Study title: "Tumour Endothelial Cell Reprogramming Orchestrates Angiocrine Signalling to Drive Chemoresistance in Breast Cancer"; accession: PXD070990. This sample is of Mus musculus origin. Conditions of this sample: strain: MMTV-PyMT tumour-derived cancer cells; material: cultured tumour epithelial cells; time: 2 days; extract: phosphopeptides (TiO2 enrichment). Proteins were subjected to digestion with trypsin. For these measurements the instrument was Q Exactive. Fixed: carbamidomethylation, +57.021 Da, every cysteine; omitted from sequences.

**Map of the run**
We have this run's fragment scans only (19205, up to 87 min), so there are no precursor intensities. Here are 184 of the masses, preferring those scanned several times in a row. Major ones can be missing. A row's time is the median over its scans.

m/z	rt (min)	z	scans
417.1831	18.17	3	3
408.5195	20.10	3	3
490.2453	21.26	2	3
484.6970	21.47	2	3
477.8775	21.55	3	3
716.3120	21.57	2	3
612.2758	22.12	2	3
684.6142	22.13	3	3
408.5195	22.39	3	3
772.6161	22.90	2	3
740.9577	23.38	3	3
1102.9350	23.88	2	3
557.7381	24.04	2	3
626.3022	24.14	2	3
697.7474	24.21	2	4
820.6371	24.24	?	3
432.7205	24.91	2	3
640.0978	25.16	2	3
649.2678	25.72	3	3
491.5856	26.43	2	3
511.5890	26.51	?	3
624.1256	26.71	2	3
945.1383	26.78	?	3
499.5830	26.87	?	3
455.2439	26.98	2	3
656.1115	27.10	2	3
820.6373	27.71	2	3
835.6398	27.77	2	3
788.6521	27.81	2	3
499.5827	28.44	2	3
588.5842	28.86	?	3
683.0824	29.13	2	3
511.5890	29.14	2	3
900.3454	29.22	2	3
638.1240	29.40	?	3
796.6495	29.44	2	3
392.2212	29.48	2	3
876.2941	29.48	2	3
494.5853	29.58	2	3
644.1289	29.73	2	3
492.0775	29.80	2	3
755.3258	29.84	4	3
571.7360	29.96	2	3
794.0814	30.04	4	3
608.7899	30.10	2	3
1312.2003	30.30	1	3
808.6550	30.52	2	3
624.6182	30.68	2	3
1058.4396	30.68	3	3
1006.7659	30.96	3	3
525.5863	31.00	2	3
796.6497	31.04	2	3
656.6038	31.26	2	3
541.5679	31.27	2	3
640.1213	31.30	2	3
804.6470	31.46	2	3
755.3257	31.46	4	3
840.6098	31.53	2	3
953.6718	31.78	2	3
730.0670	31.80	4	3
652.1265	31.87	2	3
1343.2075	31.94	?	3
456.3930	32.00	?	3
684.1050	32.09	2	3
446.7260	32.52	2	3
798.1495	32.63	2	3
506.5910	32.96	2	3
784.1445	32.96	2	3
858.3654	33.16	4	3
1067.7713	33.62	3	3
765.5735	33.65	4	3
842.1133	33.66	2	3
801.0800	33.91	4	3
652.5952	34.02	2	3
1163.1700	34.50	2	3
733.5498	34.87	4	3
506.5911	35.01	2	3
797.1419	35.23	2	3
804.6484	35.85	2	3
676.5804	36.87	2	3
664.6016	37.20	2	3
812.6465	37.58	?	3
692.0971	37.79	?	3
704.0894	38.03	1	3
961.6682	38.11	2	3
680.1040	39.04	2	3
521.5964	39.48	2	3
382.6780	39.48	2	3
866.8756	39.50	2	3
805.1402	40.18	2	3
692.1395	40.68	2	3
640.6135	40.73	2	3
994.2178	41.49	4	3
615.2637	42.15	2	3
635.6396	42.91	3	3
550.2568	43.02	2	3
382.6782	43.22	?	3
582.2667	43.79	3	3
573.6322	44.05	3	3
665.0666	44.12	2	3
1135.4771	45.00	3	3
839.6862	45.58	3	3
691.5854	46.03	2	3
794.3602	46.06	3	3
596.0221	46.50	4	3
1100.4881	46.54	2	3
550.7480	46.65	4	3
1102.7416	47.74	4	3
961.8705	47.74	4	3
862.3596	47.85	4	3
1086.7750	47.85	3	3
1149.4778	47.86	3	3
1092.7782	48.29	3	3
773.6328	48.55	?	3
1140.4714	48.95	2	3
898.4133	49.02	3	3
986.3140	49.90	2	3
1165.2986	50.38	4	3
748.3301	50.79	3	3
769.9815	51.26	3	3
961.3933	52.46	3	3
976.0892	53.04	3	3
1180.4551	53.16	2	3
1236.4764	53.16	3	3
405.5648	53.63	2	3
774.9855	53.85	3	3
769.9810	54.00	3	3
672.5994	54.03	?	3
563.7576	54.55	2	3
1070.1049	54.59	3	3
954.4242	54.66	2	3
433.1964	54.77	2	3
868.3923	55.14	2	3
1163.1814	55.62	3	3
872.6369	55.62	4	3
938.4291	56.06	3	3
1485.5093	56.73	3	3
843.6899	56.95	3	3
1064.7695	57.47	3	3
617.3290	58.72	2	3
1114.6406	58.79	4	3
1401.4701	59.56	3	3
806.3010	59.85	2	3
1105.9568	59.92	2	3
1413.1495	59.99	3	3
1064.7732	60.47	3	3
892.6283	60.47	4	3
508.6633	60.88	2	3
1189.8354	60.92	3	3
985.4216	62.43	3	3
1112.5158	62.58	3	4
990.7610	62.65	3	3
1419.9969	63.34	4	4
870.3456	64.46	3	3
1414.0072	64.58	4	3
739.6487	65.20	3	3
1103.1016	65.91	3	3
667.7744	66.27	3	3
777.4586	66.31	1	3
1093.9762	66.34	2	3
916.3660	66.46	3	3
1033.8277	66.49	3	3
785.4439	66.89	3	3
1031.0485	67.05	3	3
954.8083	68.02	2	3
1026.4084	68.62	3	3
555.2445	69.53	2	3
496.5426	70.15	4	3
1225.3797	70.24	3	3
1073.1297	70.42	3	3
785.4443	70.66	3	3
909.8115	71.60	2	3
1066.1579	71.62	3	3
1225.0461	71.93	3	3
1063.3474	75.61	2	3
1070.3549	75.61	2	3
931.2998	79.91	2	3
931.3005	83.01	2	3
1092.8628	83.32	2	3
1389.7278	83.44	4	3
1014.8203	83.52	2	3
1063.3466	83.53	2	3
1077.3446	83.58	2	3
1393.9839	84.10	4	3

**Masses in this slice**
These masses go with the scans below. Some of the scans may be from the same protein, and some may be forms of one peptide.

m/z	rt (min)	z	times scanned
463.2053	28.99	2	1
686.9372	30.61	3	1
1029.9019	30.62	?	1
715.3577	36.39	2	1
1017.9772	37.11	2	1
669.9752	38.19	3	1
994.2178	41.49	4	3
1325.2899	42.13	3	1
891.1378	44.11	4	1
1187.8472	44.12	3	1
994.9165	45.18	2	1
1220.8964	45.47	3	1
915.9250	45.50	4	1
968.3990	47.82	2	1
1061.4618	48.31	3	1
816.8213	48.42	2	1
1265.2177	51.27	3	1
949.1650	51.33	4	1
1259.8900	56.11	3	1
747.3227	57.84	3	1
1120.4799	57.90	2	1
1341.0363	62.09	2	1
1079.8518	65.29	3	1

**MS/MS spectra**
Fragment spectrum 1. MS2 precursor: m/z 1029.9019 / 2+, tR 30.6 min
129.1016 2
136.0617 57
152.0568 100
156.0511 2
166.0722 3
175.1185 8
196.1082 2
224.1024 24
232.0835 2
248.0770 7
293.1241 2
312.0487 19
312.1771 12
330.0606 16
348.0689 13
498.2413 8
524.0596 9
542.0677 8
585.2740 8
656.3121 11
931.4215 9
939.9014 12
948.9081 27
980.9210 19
Sequences that fit: {"SGPSGNSCTS[+79.9663]QLM[+15.9949]ASGEHR": "25%", "S[+79.9663]GPSGNSCTSQLM[+15.9949]ASGEHR": "20%", "SGPSGNS[+79.9663]CTSQLM[+15.9949]ASGEHR": "20%", "SGPS[+79.9663]GNSCTSQLM[+15.9949]ASGEHR": "15%", "other": "20%"}
The site of the modification is ambiguous.
Source protein: Phosphatidylinositol 4-phosphate 5-kinase type-1 alpha (Pip5k1a, P70182), if the peptide is right
Peaks accounted for (best match):
175.12: y1
224.10: b3-H2O
312.18: y2
498.24: y4
585.27: y5
656.31: y6
980.92: p-H3PO4 2+

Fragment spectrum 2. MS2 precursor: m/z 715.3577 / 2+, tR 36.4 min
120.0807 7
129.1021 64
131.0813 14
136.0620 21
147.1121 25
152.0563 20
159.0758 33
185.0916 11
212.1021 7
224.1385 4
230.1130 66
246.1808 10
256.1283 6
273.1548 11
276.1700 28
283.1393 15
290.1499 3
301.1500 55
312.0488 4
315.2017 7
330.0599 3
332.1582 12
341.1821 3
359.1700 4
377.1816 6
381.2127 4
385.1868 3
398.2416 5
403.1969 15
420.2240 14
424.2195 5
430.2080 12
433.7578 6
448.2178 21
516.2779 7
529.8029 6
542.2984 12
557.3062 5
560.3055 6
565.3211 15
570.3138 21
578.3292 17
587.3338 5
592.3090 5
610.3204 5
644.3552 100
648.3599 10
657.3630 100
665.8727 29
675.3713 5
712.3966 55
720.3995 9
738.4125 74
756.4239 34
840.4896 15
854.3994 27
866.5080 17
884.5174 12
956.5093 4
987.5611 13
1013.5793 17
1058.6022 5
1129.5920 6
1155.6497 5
Sequences that fit: {"SAAAFKPVGSTS[+79.9663]VK": "70%", "SAAAFKPVGS[+79.9663]TSVK": "20%", "SAAAFKPVGST[+79.9663]SVK": "10%"}
The site of the modification is ambiguous.
Source protein: PDZ and LIM domain protein 5 (Pdlim5, Q8CI51)
Peaks accounted for (best match):
120.08: imm. F
129.10: y1-H2O
131.08: a2
147.11: y1
159.08: b2
212.10: b3-H2O
230.11: b3
246.18: y2
273.15: a4
283.14: b4-H2O
290.15: int. AAF
301.15: b4
315.20: y3-H3PO4
341.18: int. PVGS
420.22: a5
430.21: b5-H2O
448.22: b5
560.31: y6-H3PO4
587.33: y12-H3PO4 2+
756.42: y8-H3PO4
854.40: y8
884.52: y9-H3PO4

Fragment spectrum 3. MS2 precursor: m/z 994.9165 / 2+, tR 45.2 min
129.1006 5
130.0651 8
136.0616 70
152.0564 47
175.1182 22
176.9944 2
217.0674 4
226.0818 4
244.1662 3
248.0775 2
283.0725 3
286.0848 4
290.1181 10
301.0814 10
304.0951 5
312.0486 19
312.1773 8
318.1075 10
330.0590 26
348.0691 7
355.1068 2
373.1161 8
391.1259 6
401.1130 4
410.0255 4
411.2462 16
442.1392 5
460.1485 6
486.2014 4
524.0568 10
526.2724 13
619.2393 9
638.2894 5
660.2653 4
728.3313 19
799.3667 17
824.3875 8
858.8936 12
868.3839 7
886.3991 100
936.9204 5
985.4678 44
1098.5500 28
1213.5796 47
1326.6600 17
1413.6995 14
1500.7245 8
Sequences that fit: {"SSS[+79.9663]M[+15.9949]SSIDLVSASDDVHR": "90%"}
Source protein: Ceramide transfer protein (Cert1, Q9EQG9)
Peaks accounted for:
175.12: y1
312.18: y2
391.13: b4-H3PO4
411.25: y3
526.27: y4
728.33: y6
799.37: y7
824.39: y15 2+
858.89: y16-H3PO4 2+
868.38: y8-H2O
886.40: y8
985.47: y9
1098.55: y10
1213.58: y11
1326.66: y12
1413.70: y13
1500.72: y14

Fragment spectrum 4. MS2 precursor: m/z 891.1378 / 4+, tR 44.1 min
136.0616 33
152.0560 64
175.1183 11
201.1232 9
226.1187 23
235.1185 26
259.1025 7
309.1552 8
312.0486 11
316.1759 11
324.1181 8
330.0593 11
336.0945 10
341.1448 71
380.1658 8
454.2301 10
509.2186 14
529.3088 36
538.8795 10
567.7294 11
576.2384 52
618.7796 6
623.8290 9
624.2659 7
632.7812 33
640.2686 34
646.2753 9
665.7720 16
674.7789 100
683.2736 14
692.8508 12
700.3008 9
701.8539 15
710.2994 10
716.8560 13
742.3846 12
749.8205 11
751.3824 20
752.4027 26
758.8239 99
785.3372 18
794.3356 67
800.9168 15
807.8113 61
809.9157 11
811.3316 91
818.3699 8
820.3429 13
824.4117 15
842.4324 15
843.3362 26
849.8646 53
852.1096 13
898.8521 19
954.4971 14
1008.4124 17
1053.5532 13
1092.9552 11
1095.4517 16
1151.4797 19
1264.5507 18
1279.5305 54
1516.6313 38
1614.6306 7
Sequences that fit: {"ANGHSTDQPQDLLGNSLQAPAS[+79.9663]PSSSTSSHCSSR": "99%"}
Source protein: PALM2-AKAP2 fusion protein (Pakap, O54931)
Peaks accounted for:
175.12: y1
201.12: int. SL
226.12: int. QP
259.10: int. GNS
336.09: int. PAS[+79.9663]
341.14: int. DQP
380.17: b4
454.23: int. PQDL
509.22: y4
538.88: y15 3+
567.73: b11-NH3 2+
576.24: b11 2+
624.27: b12-NH3 2+
632.78: b12 2+
640.27: y12 2+
646.28: y5
674.78: y13-H3PO4 2+
683.27: b7
710.30: y14-H3PO4 2+
758.82: y15-H3PO4 2+
794.34: y16-H3PO4 2+
807.81: y15 2+
811.33: b8
818.37: b16 2+
820.34: y7
843.34: y16 2+
898.85: y17-NH3 2+
1008.41: y9
1092.96: y21 2+
1095.45: y10
1151.48: b11
1264.55: b12
1279.53: y12
1516.63: y15-H3PO4
1614.63: y15

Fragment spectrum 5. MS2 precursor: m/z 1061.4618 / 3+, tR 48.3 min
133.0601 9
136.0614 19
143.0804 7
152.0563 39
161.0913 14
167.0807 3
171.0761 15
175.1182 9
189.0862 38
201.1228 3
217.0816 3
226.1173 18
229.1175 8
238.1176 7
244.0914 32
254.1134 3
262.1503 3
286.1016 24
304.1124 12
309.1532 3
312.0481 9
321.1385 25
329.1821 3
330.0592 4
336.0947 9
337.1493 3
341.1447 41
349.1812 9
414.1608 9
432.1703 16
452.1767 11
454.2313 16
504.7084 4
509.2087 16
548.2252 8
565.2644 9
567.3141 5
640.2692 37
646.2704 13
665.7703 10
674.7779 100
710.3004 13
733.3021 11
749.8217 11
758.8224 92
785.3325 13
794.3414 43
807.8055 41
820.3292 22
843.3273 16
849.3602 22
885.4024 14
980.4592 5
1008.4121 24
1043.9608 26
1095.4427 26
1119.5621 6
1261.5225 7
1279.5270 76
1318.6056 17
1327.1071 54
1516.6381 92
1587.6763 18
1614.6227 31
Relative to scan 4, the neutral mass is about 379.16 Da lighter. The peaks in common include that scan's y7, y9, y10, y12, y12 2+, y15, y15 2+ and y16 2+. Shifted by that mass: scan 4's b7 to 304.11 (b3 here), b8 to 432.17 (b4 here).
Sequences that fit: {"STDQPQDLLGNSLQAPAS[+79.9663]PSSSTSSHCSSR": "99%"}
Source protein: PALM2-AKAP2 fusion protein (Pakap, O54931)
Peaks accounted for:
161.09: a2
171.08: b2-H2O
175.12: y1
189.09: b2
201.12: int. SL
217.08: int. TD
226.12: int. QP
229.12: int. DL
244.09: int. DQ
262.15: y2
286.10: b3-H2O
304.11: b3
329.18: int. SLQ
336.09: int. PAS[+79.9663]
341.14: int. DQP
349.18: y3
414.16: b4-H2O
432.17: b4
504.71: y9 2+
509.21: y4
548.23: y10 2+
567.31: int. PQDLL
640.27: y12 2+
646.27: y5
674.78: y13-H3PO4 2+
710.30: y14-H3PO4 2+
733.30: y6
758.82: y15-H3PO4 2+
794.34: y16-H3PO4 2+
807.81: y15 2+
820.33: y7
843.33: y16 2+
980.46: b9-H2O
1008.41: y9
1043.96: y21-H3PO4 2+
1095.44: y10
1261.52: y12-H2O
1279.53: y12
1327.11: y26-H3PO4 2+
1516.64: y15-H3PO4
1587.68: y16-H3PO4
1614.62: y15

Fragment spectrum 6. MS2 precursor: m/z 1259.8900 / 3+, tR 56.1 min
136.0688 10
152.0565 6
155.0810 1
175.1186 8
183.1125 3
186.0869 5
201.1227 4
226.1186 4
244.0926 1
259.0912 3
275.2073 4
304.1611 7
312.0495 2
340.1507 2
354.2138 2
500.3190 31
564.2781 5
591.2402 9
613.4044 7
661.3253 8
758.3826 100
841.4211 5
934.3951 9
Sequences that fit: {"GQPGSAYDGTGQPSAAYLSMSQGAVANANST[+79.9663]PPPYER": "40%", "GQPGSAYDGTGQPSAAYLSMSQGAVANANS[+79.9663]TPPPYER": "5%", "other": "55%"}
The site of the modification is ambiguous.
Source protein: RNA-binding protein 14 (Rbm14, Q8C2Q3), if the peptide is right
Peaks accounted for (best match):
155.08: int. PG
175.12: y1
183.11: int. LS-H2O
186.09: b2
201.12: int. LS
226.12: int. QP
304.16: y2
564.28: y4
591.24: int. PGSAYD
661.33: y5
758.38: y6
841.42: y7-H3PO4
934.40: b10

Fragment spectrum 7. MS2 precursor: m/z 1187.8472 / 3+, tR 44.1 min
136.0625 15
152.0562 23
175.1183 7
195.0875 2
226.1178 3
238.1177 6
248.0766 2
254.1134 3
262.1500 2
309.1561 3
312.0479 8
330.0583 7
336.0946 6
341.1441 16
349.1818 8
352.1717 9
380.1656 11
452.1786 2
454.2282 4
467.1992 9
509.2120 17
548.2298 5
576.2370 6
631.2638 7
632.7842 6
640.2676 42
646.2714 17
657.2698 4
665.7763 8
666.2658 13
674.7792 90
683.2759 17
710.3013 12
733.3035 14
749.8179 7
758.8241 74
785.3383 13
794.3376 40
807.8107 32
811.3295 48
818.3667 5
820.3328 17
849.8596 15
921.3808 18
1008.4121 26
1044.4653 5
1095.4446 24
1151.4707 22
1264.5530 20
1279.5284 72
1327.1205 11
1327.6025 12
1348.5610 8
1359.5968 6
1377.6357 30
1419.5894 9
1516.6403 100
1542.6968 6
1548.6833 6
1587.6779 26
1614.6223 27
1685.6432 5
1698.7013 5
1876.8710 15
Same neutral mass as scan 4, at another charge and at about the same time. The peaks in common include that scan's y5, y7, y9, y10, y12, y12 2+, y15 and y15 2+.
Sequences that fit: {"ANGHSTDQPQDLLGNSLQAPAS[+79.9663]PSSSTSSHCSSR": "99%"}
Source protein: PALM2-AKAP2 fusion protein (Pakap, O54931)
Peaks accounted for:
175.12: y1
195.09: int. GH
226.12: int. QP
262.15: y2
336.09: int. PAS[+79.9663]
341.14: int. DQP
349.18: y3
352.17: a4
380.17: b4
454.23: int. PQDL
467.20: b5
509.21: y4
548.23: y10 2+
576.24: b11 2+
631.26: y12-H2O 2+
632.78: b12 2+
640.27: y12 2+
646.27: y5
674.78: y13-H3PO4 2+
683.28: b7
710.30: y14-H3PO4 2+
733.30: y6
758.82: y15-H3PO4 2+
794.34: y16-H3PO4 2+
807.81: y15 2+
811.33: b8
818.37: b16 2+
820.33: y7
921.38: y8
1008.41: y9
1095.44: y10
1151.47: b11
1264.55: b12
1279.53: y12
1327.12: y26-H3PO4 2+
1348.56: y13-H3PO4
1377.64: b13
1419.59: y14-H3PO4
1516.64: y15-H3PO4
1542.70: y30-H3PO4 2+
1587.68: y16-H3PO4
1614.62: y15
1685.64: y16
1876.87: b18

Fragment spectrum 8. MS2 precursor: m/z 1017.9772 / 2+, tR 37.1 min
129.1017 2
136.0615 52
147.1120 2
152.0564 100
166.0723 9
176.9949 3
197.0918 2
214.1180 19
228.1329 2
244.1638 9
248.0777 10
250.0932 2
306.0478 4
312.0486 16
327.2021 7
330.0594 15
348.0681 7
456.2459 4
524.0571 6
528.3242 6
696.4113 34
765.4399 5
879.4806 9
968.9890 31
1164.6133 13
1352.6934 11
Sequences that fit: {"VNLEESTGVENS[+79.9663]PAGARPK": "99%"}
Source protein: Sec1 family domain-containing protein 1 (Scfd1, Q8BRF7)
Peaks accounted for:
129.10: y1-H2O
147.11: y1
197.09: b2-NH3
214.12: b2
244.16: y2
327.20: b3
456.25: b4
528.32: y5
696.41: y7
765.44: y8-H3PO4
879.48: y9-H3PO4
968.99: p-H3PO4 2+
1164.61: y12-H3PO4
1352.69: y14-H3PO4

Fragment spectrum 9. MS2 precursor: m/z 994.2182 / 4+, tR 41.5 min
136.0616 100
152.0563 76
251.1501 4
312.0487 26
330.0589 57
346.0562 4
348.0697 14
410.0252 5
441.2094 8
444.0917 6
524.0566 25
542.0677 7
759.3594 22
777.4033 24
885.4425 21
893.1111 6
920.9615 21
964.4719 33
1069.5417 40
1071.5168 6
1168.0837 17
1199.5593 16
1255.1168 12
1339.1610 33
Sequences that fit: {"KANSTQEPSQQPASSGAS[+79.9663]PLSASEGPESPGSSRPSVAGLR": "75%", "KANSTQEPSQQPASS[+79.9663]GASPLSASEGPESPGSSRPSVAGLR": "10%", "KANSTQEPSQQPAS[+79.9663]SGASPLSASEGPESPGSSRPSVAGLR": "5%"}
The site of the modification is ambiguous.
Source protein: PDZ and LIM domain protein 5 (Pdlim5, Q8CI51)
Peaks accounted for (best match):
441.21: int. PSQQ
759.36: b7
777.40: y16 2+
885.44: y18 2+
920.96: y19 2+
964.47: y20 2+
1069.54: y22 2+
1071.52: b10
1168.08: y25-H3PO4 2+
1199.56: b11
1255.12: y27-H3PO4 2+
1339.16: y29-H3PO4 2+

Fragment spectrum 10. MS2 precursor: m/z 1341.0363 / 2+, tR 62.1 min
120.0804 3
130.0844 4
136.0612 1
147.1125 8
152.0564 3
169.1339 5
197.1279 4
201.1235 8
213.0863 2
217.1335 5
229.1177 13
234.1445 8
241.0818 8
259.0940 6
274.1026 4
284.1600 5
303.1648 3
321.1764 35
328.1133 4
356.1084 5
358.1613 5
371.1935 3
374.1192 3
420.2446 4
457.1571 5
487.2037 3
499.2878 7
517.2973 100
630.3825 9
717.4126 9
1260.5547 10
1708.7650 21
Sequences that fit: {"VEEEDTGDPFGFDS[+79.9663]DDESLPVSSK": "98%"}
Source protein: Wings apart-like protein homolog (Wapl, Q65Z40)
Peaks accounted for:
120.08: imm. F
130.08: y1-NH3
147.11: y1
169.13: int. PV-CO
197.13: int. PV
201.12: a2
213.09: int. DP
229.12: b2
234.14: y2
241.08: int. EE-H2O
259.09: int. EE
274.10: int. DTG
284.16: int. PVS
303.16: y3-H2O
321.18: y3
356.11: int. EED-H2O
358.16: b3
371.19: int. PVSS
374.12: int. EED
420.24: y4
487.20: b4
499.29: y5-H2O
517.30: y5
630.38: y6
717.41: y7
1260.55: y12-H3PO4
1708.77: y16-H3PO4

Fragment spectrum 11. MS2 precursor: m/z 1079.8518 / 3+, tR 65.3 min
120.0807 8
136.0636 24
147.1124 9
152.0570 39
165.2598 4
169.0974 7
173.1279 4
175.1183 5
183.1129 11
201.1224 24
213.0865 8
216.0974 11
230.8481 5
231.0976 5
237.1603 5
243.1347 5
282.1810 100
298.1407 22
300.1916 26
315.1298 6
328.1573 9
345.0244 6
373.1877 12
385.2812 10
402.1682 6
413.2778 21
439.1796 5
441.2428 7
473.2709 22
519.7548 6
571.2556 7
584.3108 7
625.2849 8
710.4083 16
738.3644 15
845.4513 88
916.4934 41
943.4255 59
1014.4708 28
Sequences that fit: {"VTVLPAEPTEIEASQADIETEAPFQS[+79.9663]GSLK": "50%", "VTVLPAEPTEIEASQADIETEAPFQSGS[+79.9663]LK": "40%"}
The site of the modification is ambiguous.
Source protein: Ras association domain-containing protein 8 (Rassf8, Q8CJ96)
Peaks accounted for (best match):
120.08: imm. F
147.11: y1
169.10: int. PA
173.13: a2
183.11: b2-H2O
201.12: b2
213.09: int. TE-H2O
216.10: int. SQ
231.10: int. TE
243.13: int. EI
282.18: b3-H2O
298.14: int. PAE
300.19: b3
315.13: int. QAD
373.19: int. PFQ
385.28: a4
413.28: b4
473.27: y5-H3PO4
571.26: y5
625.28: int. PAEPTE
710.41: b7
845.45: y8-H3PO4
916.49: y9-H3PO4
943.43: y8
1014.47: y9

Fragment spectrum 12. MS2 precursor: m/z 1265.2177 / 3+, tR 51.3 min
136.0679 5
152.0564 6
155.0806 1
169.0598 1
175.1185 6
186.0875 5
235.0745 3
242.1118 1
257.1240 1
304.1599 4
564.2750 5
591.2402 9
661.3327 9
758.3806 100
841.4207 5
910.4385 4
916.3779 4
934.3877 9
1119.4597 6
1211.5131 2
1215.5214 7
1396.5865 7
Sequences that fit: {"GQPGSAYDGTGQPSAAYLSM[+15.9949]SQGAVANANST[+79.9663]PPPYER": "75%", "GQPGSAYDGTGQPSAAYLSM[+15.9949]SQGAVANANS[+79.9663]TPPPYER": "10%"}
The site of the modification is ambiguous.
Source protein: RNA-binding protein 14 (Rbm14, Q8C2Q3)
Peaks accounted for (best match):
155.08: int. PG
169.06: b2-NH3
175.12: y1
186.09: b2
235.07: int. SM[+15.9949]
242.11: int. PGS
257.12: int. QGA
304.16: y2
564.28: y4
591.24: int. PGSAYD
661.33: y5
758.38: y6
841.42: y7-H3PO4
916.38: b10-H2O
934.39: b10
1119.46: b12
1211.51: y10
1396.59: y12

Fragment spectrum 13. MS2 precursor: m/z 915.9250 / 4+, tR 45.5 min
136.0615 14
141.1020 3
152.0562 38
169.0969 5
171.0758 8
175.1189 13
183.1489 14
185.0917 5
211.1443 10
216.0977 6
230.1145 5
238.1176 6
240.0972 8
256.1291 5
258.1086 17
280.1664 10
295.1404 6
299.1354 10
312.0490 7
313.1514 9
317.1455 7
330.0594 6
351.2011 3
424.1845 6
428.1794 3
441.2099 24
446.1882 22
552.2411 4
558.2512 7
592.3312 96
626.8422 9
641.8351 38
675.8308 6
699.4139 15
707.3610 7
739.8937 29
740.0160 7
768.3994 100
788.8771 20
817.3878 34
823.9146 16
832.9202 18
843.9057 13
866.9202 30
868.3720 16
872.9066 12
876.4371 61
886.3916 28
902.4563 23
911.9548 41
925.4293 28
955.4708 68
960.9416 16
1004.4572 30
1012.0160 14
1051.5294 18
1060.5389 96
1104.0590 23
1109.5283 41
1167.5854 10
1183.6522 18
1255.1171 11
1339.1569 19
Sequences that fit: {"STQEPSQQPASSGASPLSASEGPES[+79.9663]PGSSRPSVAGLR": "90%"}
Source protein: PDZ and LIM domain protein 5 (Pdlim5, Q8CI51)
Peaks accounted for:
141.10: int. PA-CO
169.10: int. PA
171.08: b2-H2O
175.12: y1
183.15: int. PL-CO
185.09: int. PS
211.14: int. PL
216.10: int. SQ
230.11: int. TQ
238.12: int. PAS-H2O
240.10: int. QE-H2O
256.13: int. PAS
258.11: int. QE
295.14: int. PSQ-H2O
299.14: b3-H2O
313.15: int. PSQ
317.15: b3
428.18: b4-H2O
441.21: int. PSQQ
446.19: b4
592.33: y12 2+
626.84: y13-H3PO4 2+
675.83: y13 2+
699.41: y7
739.89: y15-H3PO4 2+
740.02: y22 3+
768.40: y16-H3PO4 2+
788.88: y15 2+
817.39: y16 2+
832.92: y17-H3PO4 2+
868.37: b8-H2O
872.91: y17-H2O 2+
876.44: y18-H3PO4 2+
886.39: b8
911.95: y19-H3PO4 2+
925.43: y18 2+
955.47: y20-H3PO4 2+
960.94: y19 2+
1004.46: y20 2+
1012.02: y21-H3PO4 2+
1060.54: y22-H3PO4 2+
1104.06: y23-H3PO4 2+
1109.53: y22 2+
1183.65: y12
1255.12: y27-H3PO4 2+
1339.16: y29-H3PO4 2+

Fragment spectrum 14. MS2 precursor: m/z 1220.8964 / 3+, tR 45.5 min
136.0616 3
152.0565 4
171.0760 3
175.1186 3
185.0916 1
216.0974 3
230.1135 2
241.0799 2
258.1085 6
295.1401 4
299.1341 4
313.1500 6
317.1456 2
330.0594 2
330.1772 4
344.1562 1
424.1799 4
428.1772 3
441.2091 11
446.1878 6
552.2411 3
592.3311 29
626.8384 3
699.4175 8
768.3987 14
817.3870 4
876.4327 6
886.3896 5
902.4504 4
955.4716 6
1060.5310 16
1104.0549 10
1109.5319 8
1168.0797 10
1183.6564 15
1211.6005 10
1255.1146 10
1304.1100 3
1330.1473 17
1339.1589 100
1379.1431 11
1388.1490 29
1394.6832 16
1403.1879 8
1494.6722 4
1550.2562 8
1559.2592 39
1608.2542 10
The same neutral mass as scan 13, in a different charge state and at about the same time. Shared peaks include that scan's b4, b8, y1, y7, y12, y12 2+, y16 2+ and y22 2+.
Sequences that fit: {"STQEPSQQPASSGASPLSASEGPES[+79.9663]PGSSRPSVAGLR": "90%"}
Source protein: PDZ and LIM domain protein 5 (Pdlim5, Q8CI51)
Peaks accounted for:
171.08: b2-H2O
175.12: y1
185.09: int. PS
216.10: int. SQ
230.11: int. TQ
258.11: int. QE
295.14: int. PSQ-H2O
299.13: b3-H2O
313.15: int. PSQ
317.15: b3
344.16: int. SQQ
428.18: b4-H2O
441.21: int. PSQQ
446.19: b4
592.33: y12 2+
626.84: y13-H3PO4 2+
699.42: y7
768.40: y16-H3PO4 2+
817.39: y16 2+
876.43: y18-H3PO4 2+
886.39: b8
955.47: y20-H3PO4 2+
1060.53: y22-H3PO4 2+
1104.05: y23-H3PO4 2+
1109.53: y22 2+
1168.08: y25-H3PO4 2+
1183.66: y12
1211.60: y26-H3PO4 2+
1255.11: y27-H3PO4 2+
1304.11: y27 2+
1339.16: y29-H3PO4 2+
1379.14: y29-H2O 2+
1388.15: y29 2+
1403.19: y30-H3PO4 2+
1559.26: y33-H3PO4 2+
1608.25: y33 2+

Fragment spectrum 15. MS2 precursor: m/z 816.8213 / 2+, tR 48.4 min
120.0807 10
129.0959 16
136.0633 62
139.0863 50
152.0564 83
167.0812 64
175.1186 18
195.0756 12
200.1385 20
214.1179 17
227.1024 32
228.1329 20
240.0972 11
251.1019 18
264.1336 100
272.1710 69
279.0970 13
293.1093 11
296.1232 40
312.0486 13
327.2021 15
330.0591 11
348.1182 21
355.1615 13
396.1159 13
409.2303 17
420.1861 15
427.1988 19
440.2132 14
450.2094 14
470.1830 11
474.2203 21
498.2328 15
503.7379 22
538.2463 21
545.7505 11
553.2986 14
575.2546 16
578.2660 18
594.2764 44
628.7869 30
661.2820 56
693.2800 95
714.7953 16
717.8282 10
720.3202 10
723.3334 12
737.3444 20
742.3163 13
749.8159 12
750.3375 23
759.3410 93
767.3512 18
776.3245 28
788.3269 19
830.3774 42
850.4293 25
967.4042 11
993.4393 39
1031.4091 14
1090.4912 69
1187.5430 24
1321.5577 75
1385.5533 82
Sequences that fit: {"DYS[+79.9663]PPYAPSHQQY": "99%"}
Source protein: Zinc finger CCCH domain-containing protein 4 (Zc3h4, Q6ZPZ3)
Peaks accounted for:
251.10: a2
279.10: b2
293.11: y2-NH3
348.12: b3-H3PO4
420.19: y3-H2O
450.21: int. PSHQ
545.75: y9 2+
575.25: y4
578.27: int. PSHQQ
594.28: y10 2+
628.79: y11-H3PO4 2+
742.32: y6-NH3
759.34: y6
776.32: b7-H3PO4
830.38: y7
993.44: y8
1090.49: y9
1187.54: y10

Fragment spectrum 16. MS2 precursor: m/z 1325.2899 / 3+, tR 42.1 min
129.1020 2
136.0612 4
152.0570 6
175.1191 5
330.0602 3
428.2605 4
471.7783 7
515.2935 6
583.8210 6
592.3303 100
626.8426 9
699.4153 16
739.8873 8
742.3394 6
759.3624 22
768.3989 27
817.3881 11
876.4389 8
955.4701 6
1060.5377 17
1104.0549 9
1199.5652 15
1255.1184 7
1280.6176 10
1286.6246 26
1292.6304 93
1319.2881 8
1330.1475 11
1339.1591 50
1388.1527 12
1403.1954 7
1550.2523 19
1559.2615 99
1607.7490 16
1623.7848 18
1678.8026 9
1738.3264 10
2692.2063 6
Relative to scan 13, the neutral mass is about 313.18 Da heavier. The peaks in common include scan 13's y1, y7, y12 2+ and y16 2+. Shifted by that mass: that scan's b4 to 759.36 (b7 here), b8 to 1199.57 (b11 here).
Sequences that fit: {"KANSTQEPSQQPASSGASPLSASEGPES[+79.9663]PGSSRPSVAGLR": "90%"}
Source protein: PDZ and LIM domain protein 5 (Pdlim5, Q8CI51)
Peaks accounted for:
175.12: y1
428.26: y8 2+
471.78: y9 2+
515.29: y10 2+
583.82: y12-NH3 2+
592.33: y12 2+
626.84: y13-H3PO4 2+
699.42: y7
739.89: y15-H3PO4 2+
742.34: b7-NH3
759.36: b7
768.40: y16-H3PO4 2+
817.39: y16 2+
876.44: y18-H3PO4 2+
955.47: y20-H3PO4 2+
1060.54: y22-H3PO4 2+
1104.05: y23-H3PO4 2+
1199.57: b11
1255.12: y27-H3PO4 2+
1292.63: p-H3PO4 3+
1319.29: p-H2O 3+
1339.16: y29-H3PO4 2+
1388.15: y29 2+
1403.20: y30-H3PO4 2+
1559.26: y33-H3PO4 2+
1623.78: y34-H3PO4 2+
1738.33: y36-H3PO4 2+

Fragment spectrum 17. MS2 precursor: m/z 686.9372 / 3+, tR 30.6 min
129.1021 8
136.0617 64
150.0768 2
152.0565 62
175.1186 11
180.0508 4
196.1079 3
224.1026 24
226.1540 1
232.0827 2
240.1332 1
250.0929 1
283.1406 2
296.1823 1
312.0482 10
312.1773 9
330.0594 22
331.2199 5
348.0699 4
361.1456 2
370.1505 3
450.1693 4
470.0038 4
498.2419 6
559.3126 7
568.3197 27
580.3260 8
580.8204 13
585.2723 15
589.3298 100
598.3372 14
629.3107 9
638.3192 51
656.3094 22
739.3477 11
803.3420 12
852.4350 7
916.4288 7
Sequences that fit: {"S[+79.9663]GPSGNSCTSQLM[+15.9949]ASGEHR": "25%", "SGPSGNS[+79.9663]CTSQLM[+15.9949]ASGEHR": "20%", "SGPS[+79.9663]GNSCTSQLM[+15.9949]ASGEHR": "20%", "SGPSGNSCTS[+79.9663]QLM[+15.9949]ASGEHR": "15%", "other": "20%"}
The site of the modification is ambiguous.
Source protein: Phosphatidylinositol 4-phosphate 5-kinase type-1 alpha (Pip5k1a, P70182), if the peptide is right
Peaks accounted for (best match):
175.12: y1
224.10: b3-H3PO4
312.18: y2
498.24: y4
585.27: y5
656.31: y6
739.35: y7-CH4SO
803.34: y7
852.44: y8-CH4SO
916.43: y8

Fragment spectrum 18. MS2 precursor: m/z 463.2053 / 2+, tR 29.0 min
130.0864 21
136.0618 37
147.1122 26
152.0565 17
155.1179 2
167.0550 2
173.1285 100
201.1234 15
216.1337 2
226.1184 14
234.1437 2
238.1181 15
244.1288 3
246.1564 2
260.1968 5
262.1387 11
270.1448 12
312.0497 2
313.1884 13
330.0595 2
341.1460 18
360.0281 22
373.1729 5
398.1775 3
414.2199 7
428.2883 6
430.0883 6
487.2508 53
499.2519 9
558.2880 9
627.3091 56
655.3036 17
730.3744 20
Sequences that fit: {"SLS[+79.9663]APQDK": "98%"}
Source protein: Receptor-interacting serine/threonine-protein kinase 2 (Ripk2, P58801)
Peaks accounted for:
130.09: y1-NH3
147.11: y1
173.13: a2
201.12: b2
226.12: int. PQ
244.13: y4 2+
262.14: y2
270.14: b3-H3PO4
341.15: int. PQD
373.17: y3-NH3
414.22: p-H3PO4 2+
487.25: y4
558.29: y5
627.31: y6-H3PO4

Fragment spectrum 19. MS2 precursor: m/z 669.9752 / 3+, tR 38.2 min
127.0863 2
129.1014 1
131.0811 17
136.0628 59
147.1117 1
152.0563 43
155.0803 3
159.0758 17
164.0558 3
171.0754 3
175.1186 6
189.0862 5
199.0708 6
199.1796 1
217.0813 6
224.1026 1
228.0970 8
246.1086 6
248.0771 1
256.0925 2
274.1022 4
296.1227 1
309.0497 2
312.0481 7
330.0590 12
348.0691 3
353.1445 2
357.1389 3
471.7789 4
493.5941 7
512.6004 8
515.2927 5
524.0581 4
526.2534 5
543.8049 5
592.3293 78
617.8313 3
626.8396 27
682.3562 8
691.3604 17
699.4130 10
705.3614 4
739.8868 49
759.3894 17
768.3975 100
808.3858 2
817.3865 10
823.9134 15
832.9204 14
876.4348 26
Against scan 14, this peptide measures about 1652.76 Da lighter. Shared peaks include scan 14's y1, y7, y12 2+ and y16 2+.
Sequences that fit: {"SASEGPES[+79.9663]PGSSRPSVAGLR": "99%"}
Source protein: PDZ and LIM domain protein 5 (Pdlim5, Q8CI51)
Peaks accounted for:
127.09: int. GP-CO
131.08: a2
155.08: int. GP
159.08: b2
175.12: y1
189.09: int. SE-CO
199.07: int. SE-H2O
217.08: int. SE
228.10: b3-H2O
246.11: b3
256.09: int. SEG-H2O
274.10: int. SEG
357.14: b4-H2O
471.78: y9 2+
515.29: y10 2+
543.80: y11 2+
592.33: y12 2+
626.84: y13-H3PO4 2+
691.36: y14-H3PO4 2+
699.41: y7
739.89: y15-H3PO4 2+
768.40: y16-H3PO4 2+
808.39: y16-H2O 2+
817.39: y16 2+
832.92: y17-H3PO4 2+
876.43: y18-H3PO4 2+

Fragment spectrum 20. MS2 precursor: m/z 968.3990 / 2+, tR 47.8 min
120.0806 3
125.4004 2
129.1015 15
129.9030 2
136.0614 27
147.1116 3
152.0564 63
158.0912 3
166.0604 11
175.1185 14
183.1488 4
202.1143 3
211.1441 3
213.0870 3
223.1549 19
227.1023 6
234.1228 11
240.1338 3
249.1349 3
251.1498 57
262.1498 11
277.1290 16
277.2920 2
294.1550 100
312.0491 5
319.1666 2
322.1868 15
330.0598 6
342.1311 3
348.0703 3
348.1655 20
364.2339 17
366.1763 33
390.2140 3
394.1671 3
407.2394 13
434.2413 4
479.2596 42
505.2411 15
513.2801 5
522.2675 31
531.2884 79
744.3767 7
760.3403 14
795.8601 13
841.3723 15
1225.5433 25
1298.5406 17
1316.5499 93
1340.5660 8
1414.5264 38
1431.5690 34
Sequences that fit: {"NRDEVQAM[+15.9949]IY[+79.9663]DDGASR": "40%", "other": "60%"}
Source protein: Complement C1q tumor necrosis factor-related protein 4 (C1qtnf4, Q8R066), if the peptide is right
Peaks accounted for:
158.09: y1-NH3
175.12: y1
262.15: y2
390.21: y4
505.24: y5
1298.54: b10-H2O
1316.55: b10
1414.53: b11-NH3
1431.57: b11

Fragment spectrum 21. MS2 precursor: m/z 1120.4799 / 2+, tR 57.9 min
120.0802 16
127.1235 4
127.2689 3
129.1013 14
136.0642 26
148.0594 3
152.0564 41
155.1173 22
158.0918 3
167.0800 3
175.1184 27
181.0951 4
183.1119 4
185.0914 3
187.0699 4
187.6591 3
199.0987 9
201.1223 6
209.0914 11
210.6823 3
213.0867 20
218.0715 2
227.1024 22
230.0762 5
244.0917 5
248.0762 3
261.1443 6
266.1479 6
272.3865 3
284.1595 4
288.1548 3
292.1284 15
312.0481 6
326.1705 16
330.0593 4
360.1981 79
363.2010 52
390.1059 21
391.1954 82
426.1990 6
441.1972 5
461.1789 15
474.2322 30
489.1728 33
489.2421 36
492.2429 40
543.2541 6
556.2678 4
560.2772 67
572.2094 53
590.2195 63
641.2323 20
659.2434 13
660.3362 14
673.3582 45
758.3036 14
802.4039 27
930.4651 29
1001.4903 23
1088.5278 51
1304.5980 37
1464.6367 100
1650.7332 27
Sequences that fit: {"[-17.0265]-QPT[+79.9663]VTSVCSESAQELAEGQR": "99%"}
Source protein: PDZ and LIM domain protein 5 (Pdlim5, Q8CI51)
Peaks accounted for:
158.09: y1-NH3
175.12: y1
181.10: a2
183.11: int. VT-H2O
187.07: int. EG
201.12: int. VT
209.09: b2
288.15: int. VTS
292.13: b3-H3PO4
360.20: y3
390.11: b3
391.20: b4-H3PO4
461.18: a4
489.17: b4
489.24: y4
492.24: b5-H3PO4
543.25: y5-NH3
560.28: y5
572.21: b5-H2O
590.22: b5
659.24: b6-H2O
673.36: y6
758.30: b7-H2O
802.40: y7
930.47: y8
1001.49: y9
1088.53: y10
1304.60: y12
1464.64: y13
1650.73: y15

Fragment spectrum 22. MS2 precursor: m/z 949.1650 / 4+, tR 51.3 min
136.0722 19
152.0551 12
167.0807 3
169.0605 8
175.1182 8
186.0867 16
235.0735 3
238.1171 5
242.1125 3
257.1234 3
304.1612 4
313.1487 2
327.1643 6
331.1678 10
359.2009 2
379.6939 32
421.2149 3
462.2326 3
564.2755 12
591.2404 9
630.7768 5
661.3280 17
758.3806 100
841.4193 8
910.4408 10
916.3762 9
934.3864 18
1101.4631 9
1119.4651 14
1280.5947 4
Sequences that fit: {"GQPGSAYDGTGQPSAAYLSM[+15.9949]SQGAVANANST[+79.9663]PPPYER": "80%", "other": "20%"}
Source protein: RNA-binding protein 14 (Rbm14, Q8C2Q3), if the peptide is right
Peaks accounted for:
169.06: b2-NH3
175.12: y1
186.09: b2
235.07: int. SM[+15.9949]
242.11: int. PGS
257.12: int. QGA
304.16: y2
313.15: int. QPS
327.16: int. PSAA
331.17: y5 2+
379.69: y6 2+
421.21: y7-H3PO4 2+
564.28: y4
591.24: int. PGSAYD
661.33: y5
758.38: y6
841.42: y7-H3PO4
916.38: b10-H2O
934.39: b10
1101.46: b12-H2O
1119.47: b12

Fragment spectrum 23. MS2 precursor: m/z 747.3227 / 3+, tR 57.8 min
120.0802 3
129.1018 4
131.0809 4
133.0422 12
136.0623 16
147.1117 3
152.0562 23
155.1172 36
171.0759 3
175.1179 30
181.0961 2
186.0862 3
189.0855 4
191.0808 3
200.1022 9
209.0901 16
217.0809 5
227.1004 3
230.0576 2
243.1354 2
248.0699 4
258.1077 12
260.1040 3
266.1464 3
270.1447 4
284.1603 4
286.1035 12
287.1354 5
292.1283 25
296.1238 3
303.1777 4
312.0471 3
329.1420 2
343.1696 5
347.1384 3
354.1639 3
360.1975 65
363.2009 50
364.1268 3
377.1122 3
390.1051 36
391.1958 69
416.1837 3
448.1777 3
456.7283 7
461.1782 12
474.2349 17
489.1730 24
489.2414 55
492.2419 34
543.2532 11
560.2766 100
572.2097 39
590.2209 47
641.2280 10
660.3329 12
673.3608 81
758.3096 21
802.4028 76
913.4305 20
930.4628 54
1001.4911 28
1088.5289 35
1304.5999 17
The same neutral mass as scan 21, in a different charge state and at about the same time. The peaks in common include that scan's y4, y5, y6, y7, y8, y9, y10 and y12.
Sequences that fit: {"[-17.0265]-QPT[+79.9663]VTSVCSESAQELAEGQR": "99%"}
Source protein: PDZ and LIM domain protein 5 (Pdlim5, Q8CI51)
Peaks accounted for:
133.04: imm. C(cam)
171.08: int. TS-H2O
175.12: y1
181.10: a2
186.09: int. GQ
189.09: int. TS
191.08: b2-H2O
200.10: int. AQ
209.09: b2
217.08: int. SE
230.06: int. CS-H2O
243.14: int. EL
248.07: int. CS
258.11: int. QE
260.10: int. VC
287.14: int. SAQ
292.13: b3-H3PO4
303.18: y2
329.14: int. AQE
343.17: y3-NH3
347.14: int. SVC
360.20: y3
377.11: int. CSE
390.11: b3
391.20: b4-H3PO4
456.73: y8-H2O 2+
461.18: a4
489.17: b4
489.24: y4
492.24: b5-H3PO4
543.25: y5-NH3
560.28: y5
572.21: b5-H2O
590.22: b5
673.36: y6
758.31: b7-H2O
802.40: y7
913.43: y8-NH3
930.46: y8
1001.49: y9
1088.53: y10
1304.60: y12

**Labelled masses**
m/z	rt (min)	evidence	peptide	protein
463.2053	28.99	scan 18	SLS[+79.9663]APQDK	Ripk2
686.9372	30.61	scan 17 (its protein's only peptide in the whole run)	S[+79.9663]GPSGNSCTSQLM[+15.9949]ASGEHR (only a guess)	Pip5k1a, if the peptide is right (rests on one peptide)
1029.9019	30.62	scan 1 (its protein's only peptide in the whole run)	SGPSGNSCTS[+79.9663]QLM[+15.9949]ASGEHR (only a guess)	Pip5k1a, if the peptide is right (rests on one peptide)
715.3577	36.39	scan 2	SAAAFKPVGSTS[+79.9663]VK (site uncertain)	Pdlim5
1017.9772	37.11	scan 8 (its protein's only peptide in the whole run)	VNLEESTGVENS[+79.9663]PAGARPK	Scfd1 (rests on one peptide)
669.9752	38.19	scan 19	SASEGPES[+79.9663]PGSSRPSVAGLR	Pdlim5
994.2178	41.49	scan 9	KANSTQEPSQQPASSGAS[+79.9663]PLSASEGPESPGSSRPSVAGLR (site uncertain)	Pdlim5
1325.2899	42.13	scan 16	KANSTQEPSQQPASSGASPLSASEGPES[+79.9663]PGSSRPSVAGLR	Pdlim5
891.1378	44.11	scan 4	ANGHSTDQPQDLLGNSLQAPAS[+79.9663]PSSSTSSHCSSR	Pakap
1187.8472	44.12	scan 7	ANGHSTDQPQDLLGNSLQAPAS[+79.9663]PSSSTSSHCSSR	Pakap
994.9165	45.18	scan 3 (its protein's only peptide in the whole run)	SSS[+79.9663]M[+15.9949]SSIDLVSASDDVHR	Cert1 (rests on one peptide)
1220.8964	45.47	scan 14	STQEPSQQPASSGASPLSASEGPES[+79.9663]PGSSRPSVAGLR	Pdlim5
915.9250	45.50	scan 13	STQEPSQQPASSGASPLSASEGPES[+79.9663]PGSSRPSVAGLR	Pdlim5
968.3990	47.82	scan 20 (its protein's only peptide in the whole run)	NRDEVQAM[+15.9949]IY[+79.9663]DDGASR (only a guess)	C1qtnf4, if the peptide is right (rests on one peptide)
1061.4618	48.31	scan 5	STDQPQDLLGNSLQAPAS[+79.9663]PSSSTSSHCSSR	Pakap
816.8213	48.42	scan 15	DYS[+79.9663]PPYAPSHQQY	Zc3h4
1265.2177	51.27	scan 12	GQPGSAYDGTGQPSAAYLSM[+15.9949]SQGAVANANST[+79.9663]PPPYER (site uncertain)	Rbm14
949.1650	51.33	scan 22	GQPGSAYDGTGQPSAAYLSM[+15.9949]SQGAVANANST[+79.9663]PPPYER (uncertain)	Rbm14, if the peptide is right
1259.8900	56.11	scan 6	GQPGSAYDGTGQPSAAYLSMSQGAVANANST[+79.9663]PPPYER (only a guess)	Rbm14, if the peptide is right
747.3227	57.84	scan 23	[-17.0265]-QPT[+79.9663]VTSVCSESAQELAEGQR	Pdlim5
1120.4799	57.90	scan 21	[-17.0265]-QPT[+79.9663]VTSVCSESAQELAEGQR	Pdlim5
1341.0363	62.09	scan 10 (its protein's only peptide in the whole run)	VEEEDTGDPFGFDS[+79.9663]DDESLPVSSK	Wapl (rests on one peptide)
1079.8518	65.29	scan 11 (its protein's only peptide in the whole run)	VTVLPAEPTEIEASQADIETEAPFQS[+79.9663]GSLK (site uncertain)	Rassf8 (rests on one peptide)

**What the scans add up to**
- Scans 2, 9, 13, 14, 16, 19, 21 and 23: 5 peptides of PDZ and LIM domain protein 5 (Pdlim5, Q8CI51). These scans cover residues 206-225 and 305-358 of its 591 residues.
- Scans 4, 5 and 7: 2 peptides of PALM2-AKAP2 fusion protein (Pakap, O54931). These scans cover residues 327-360 of its 1089 residues.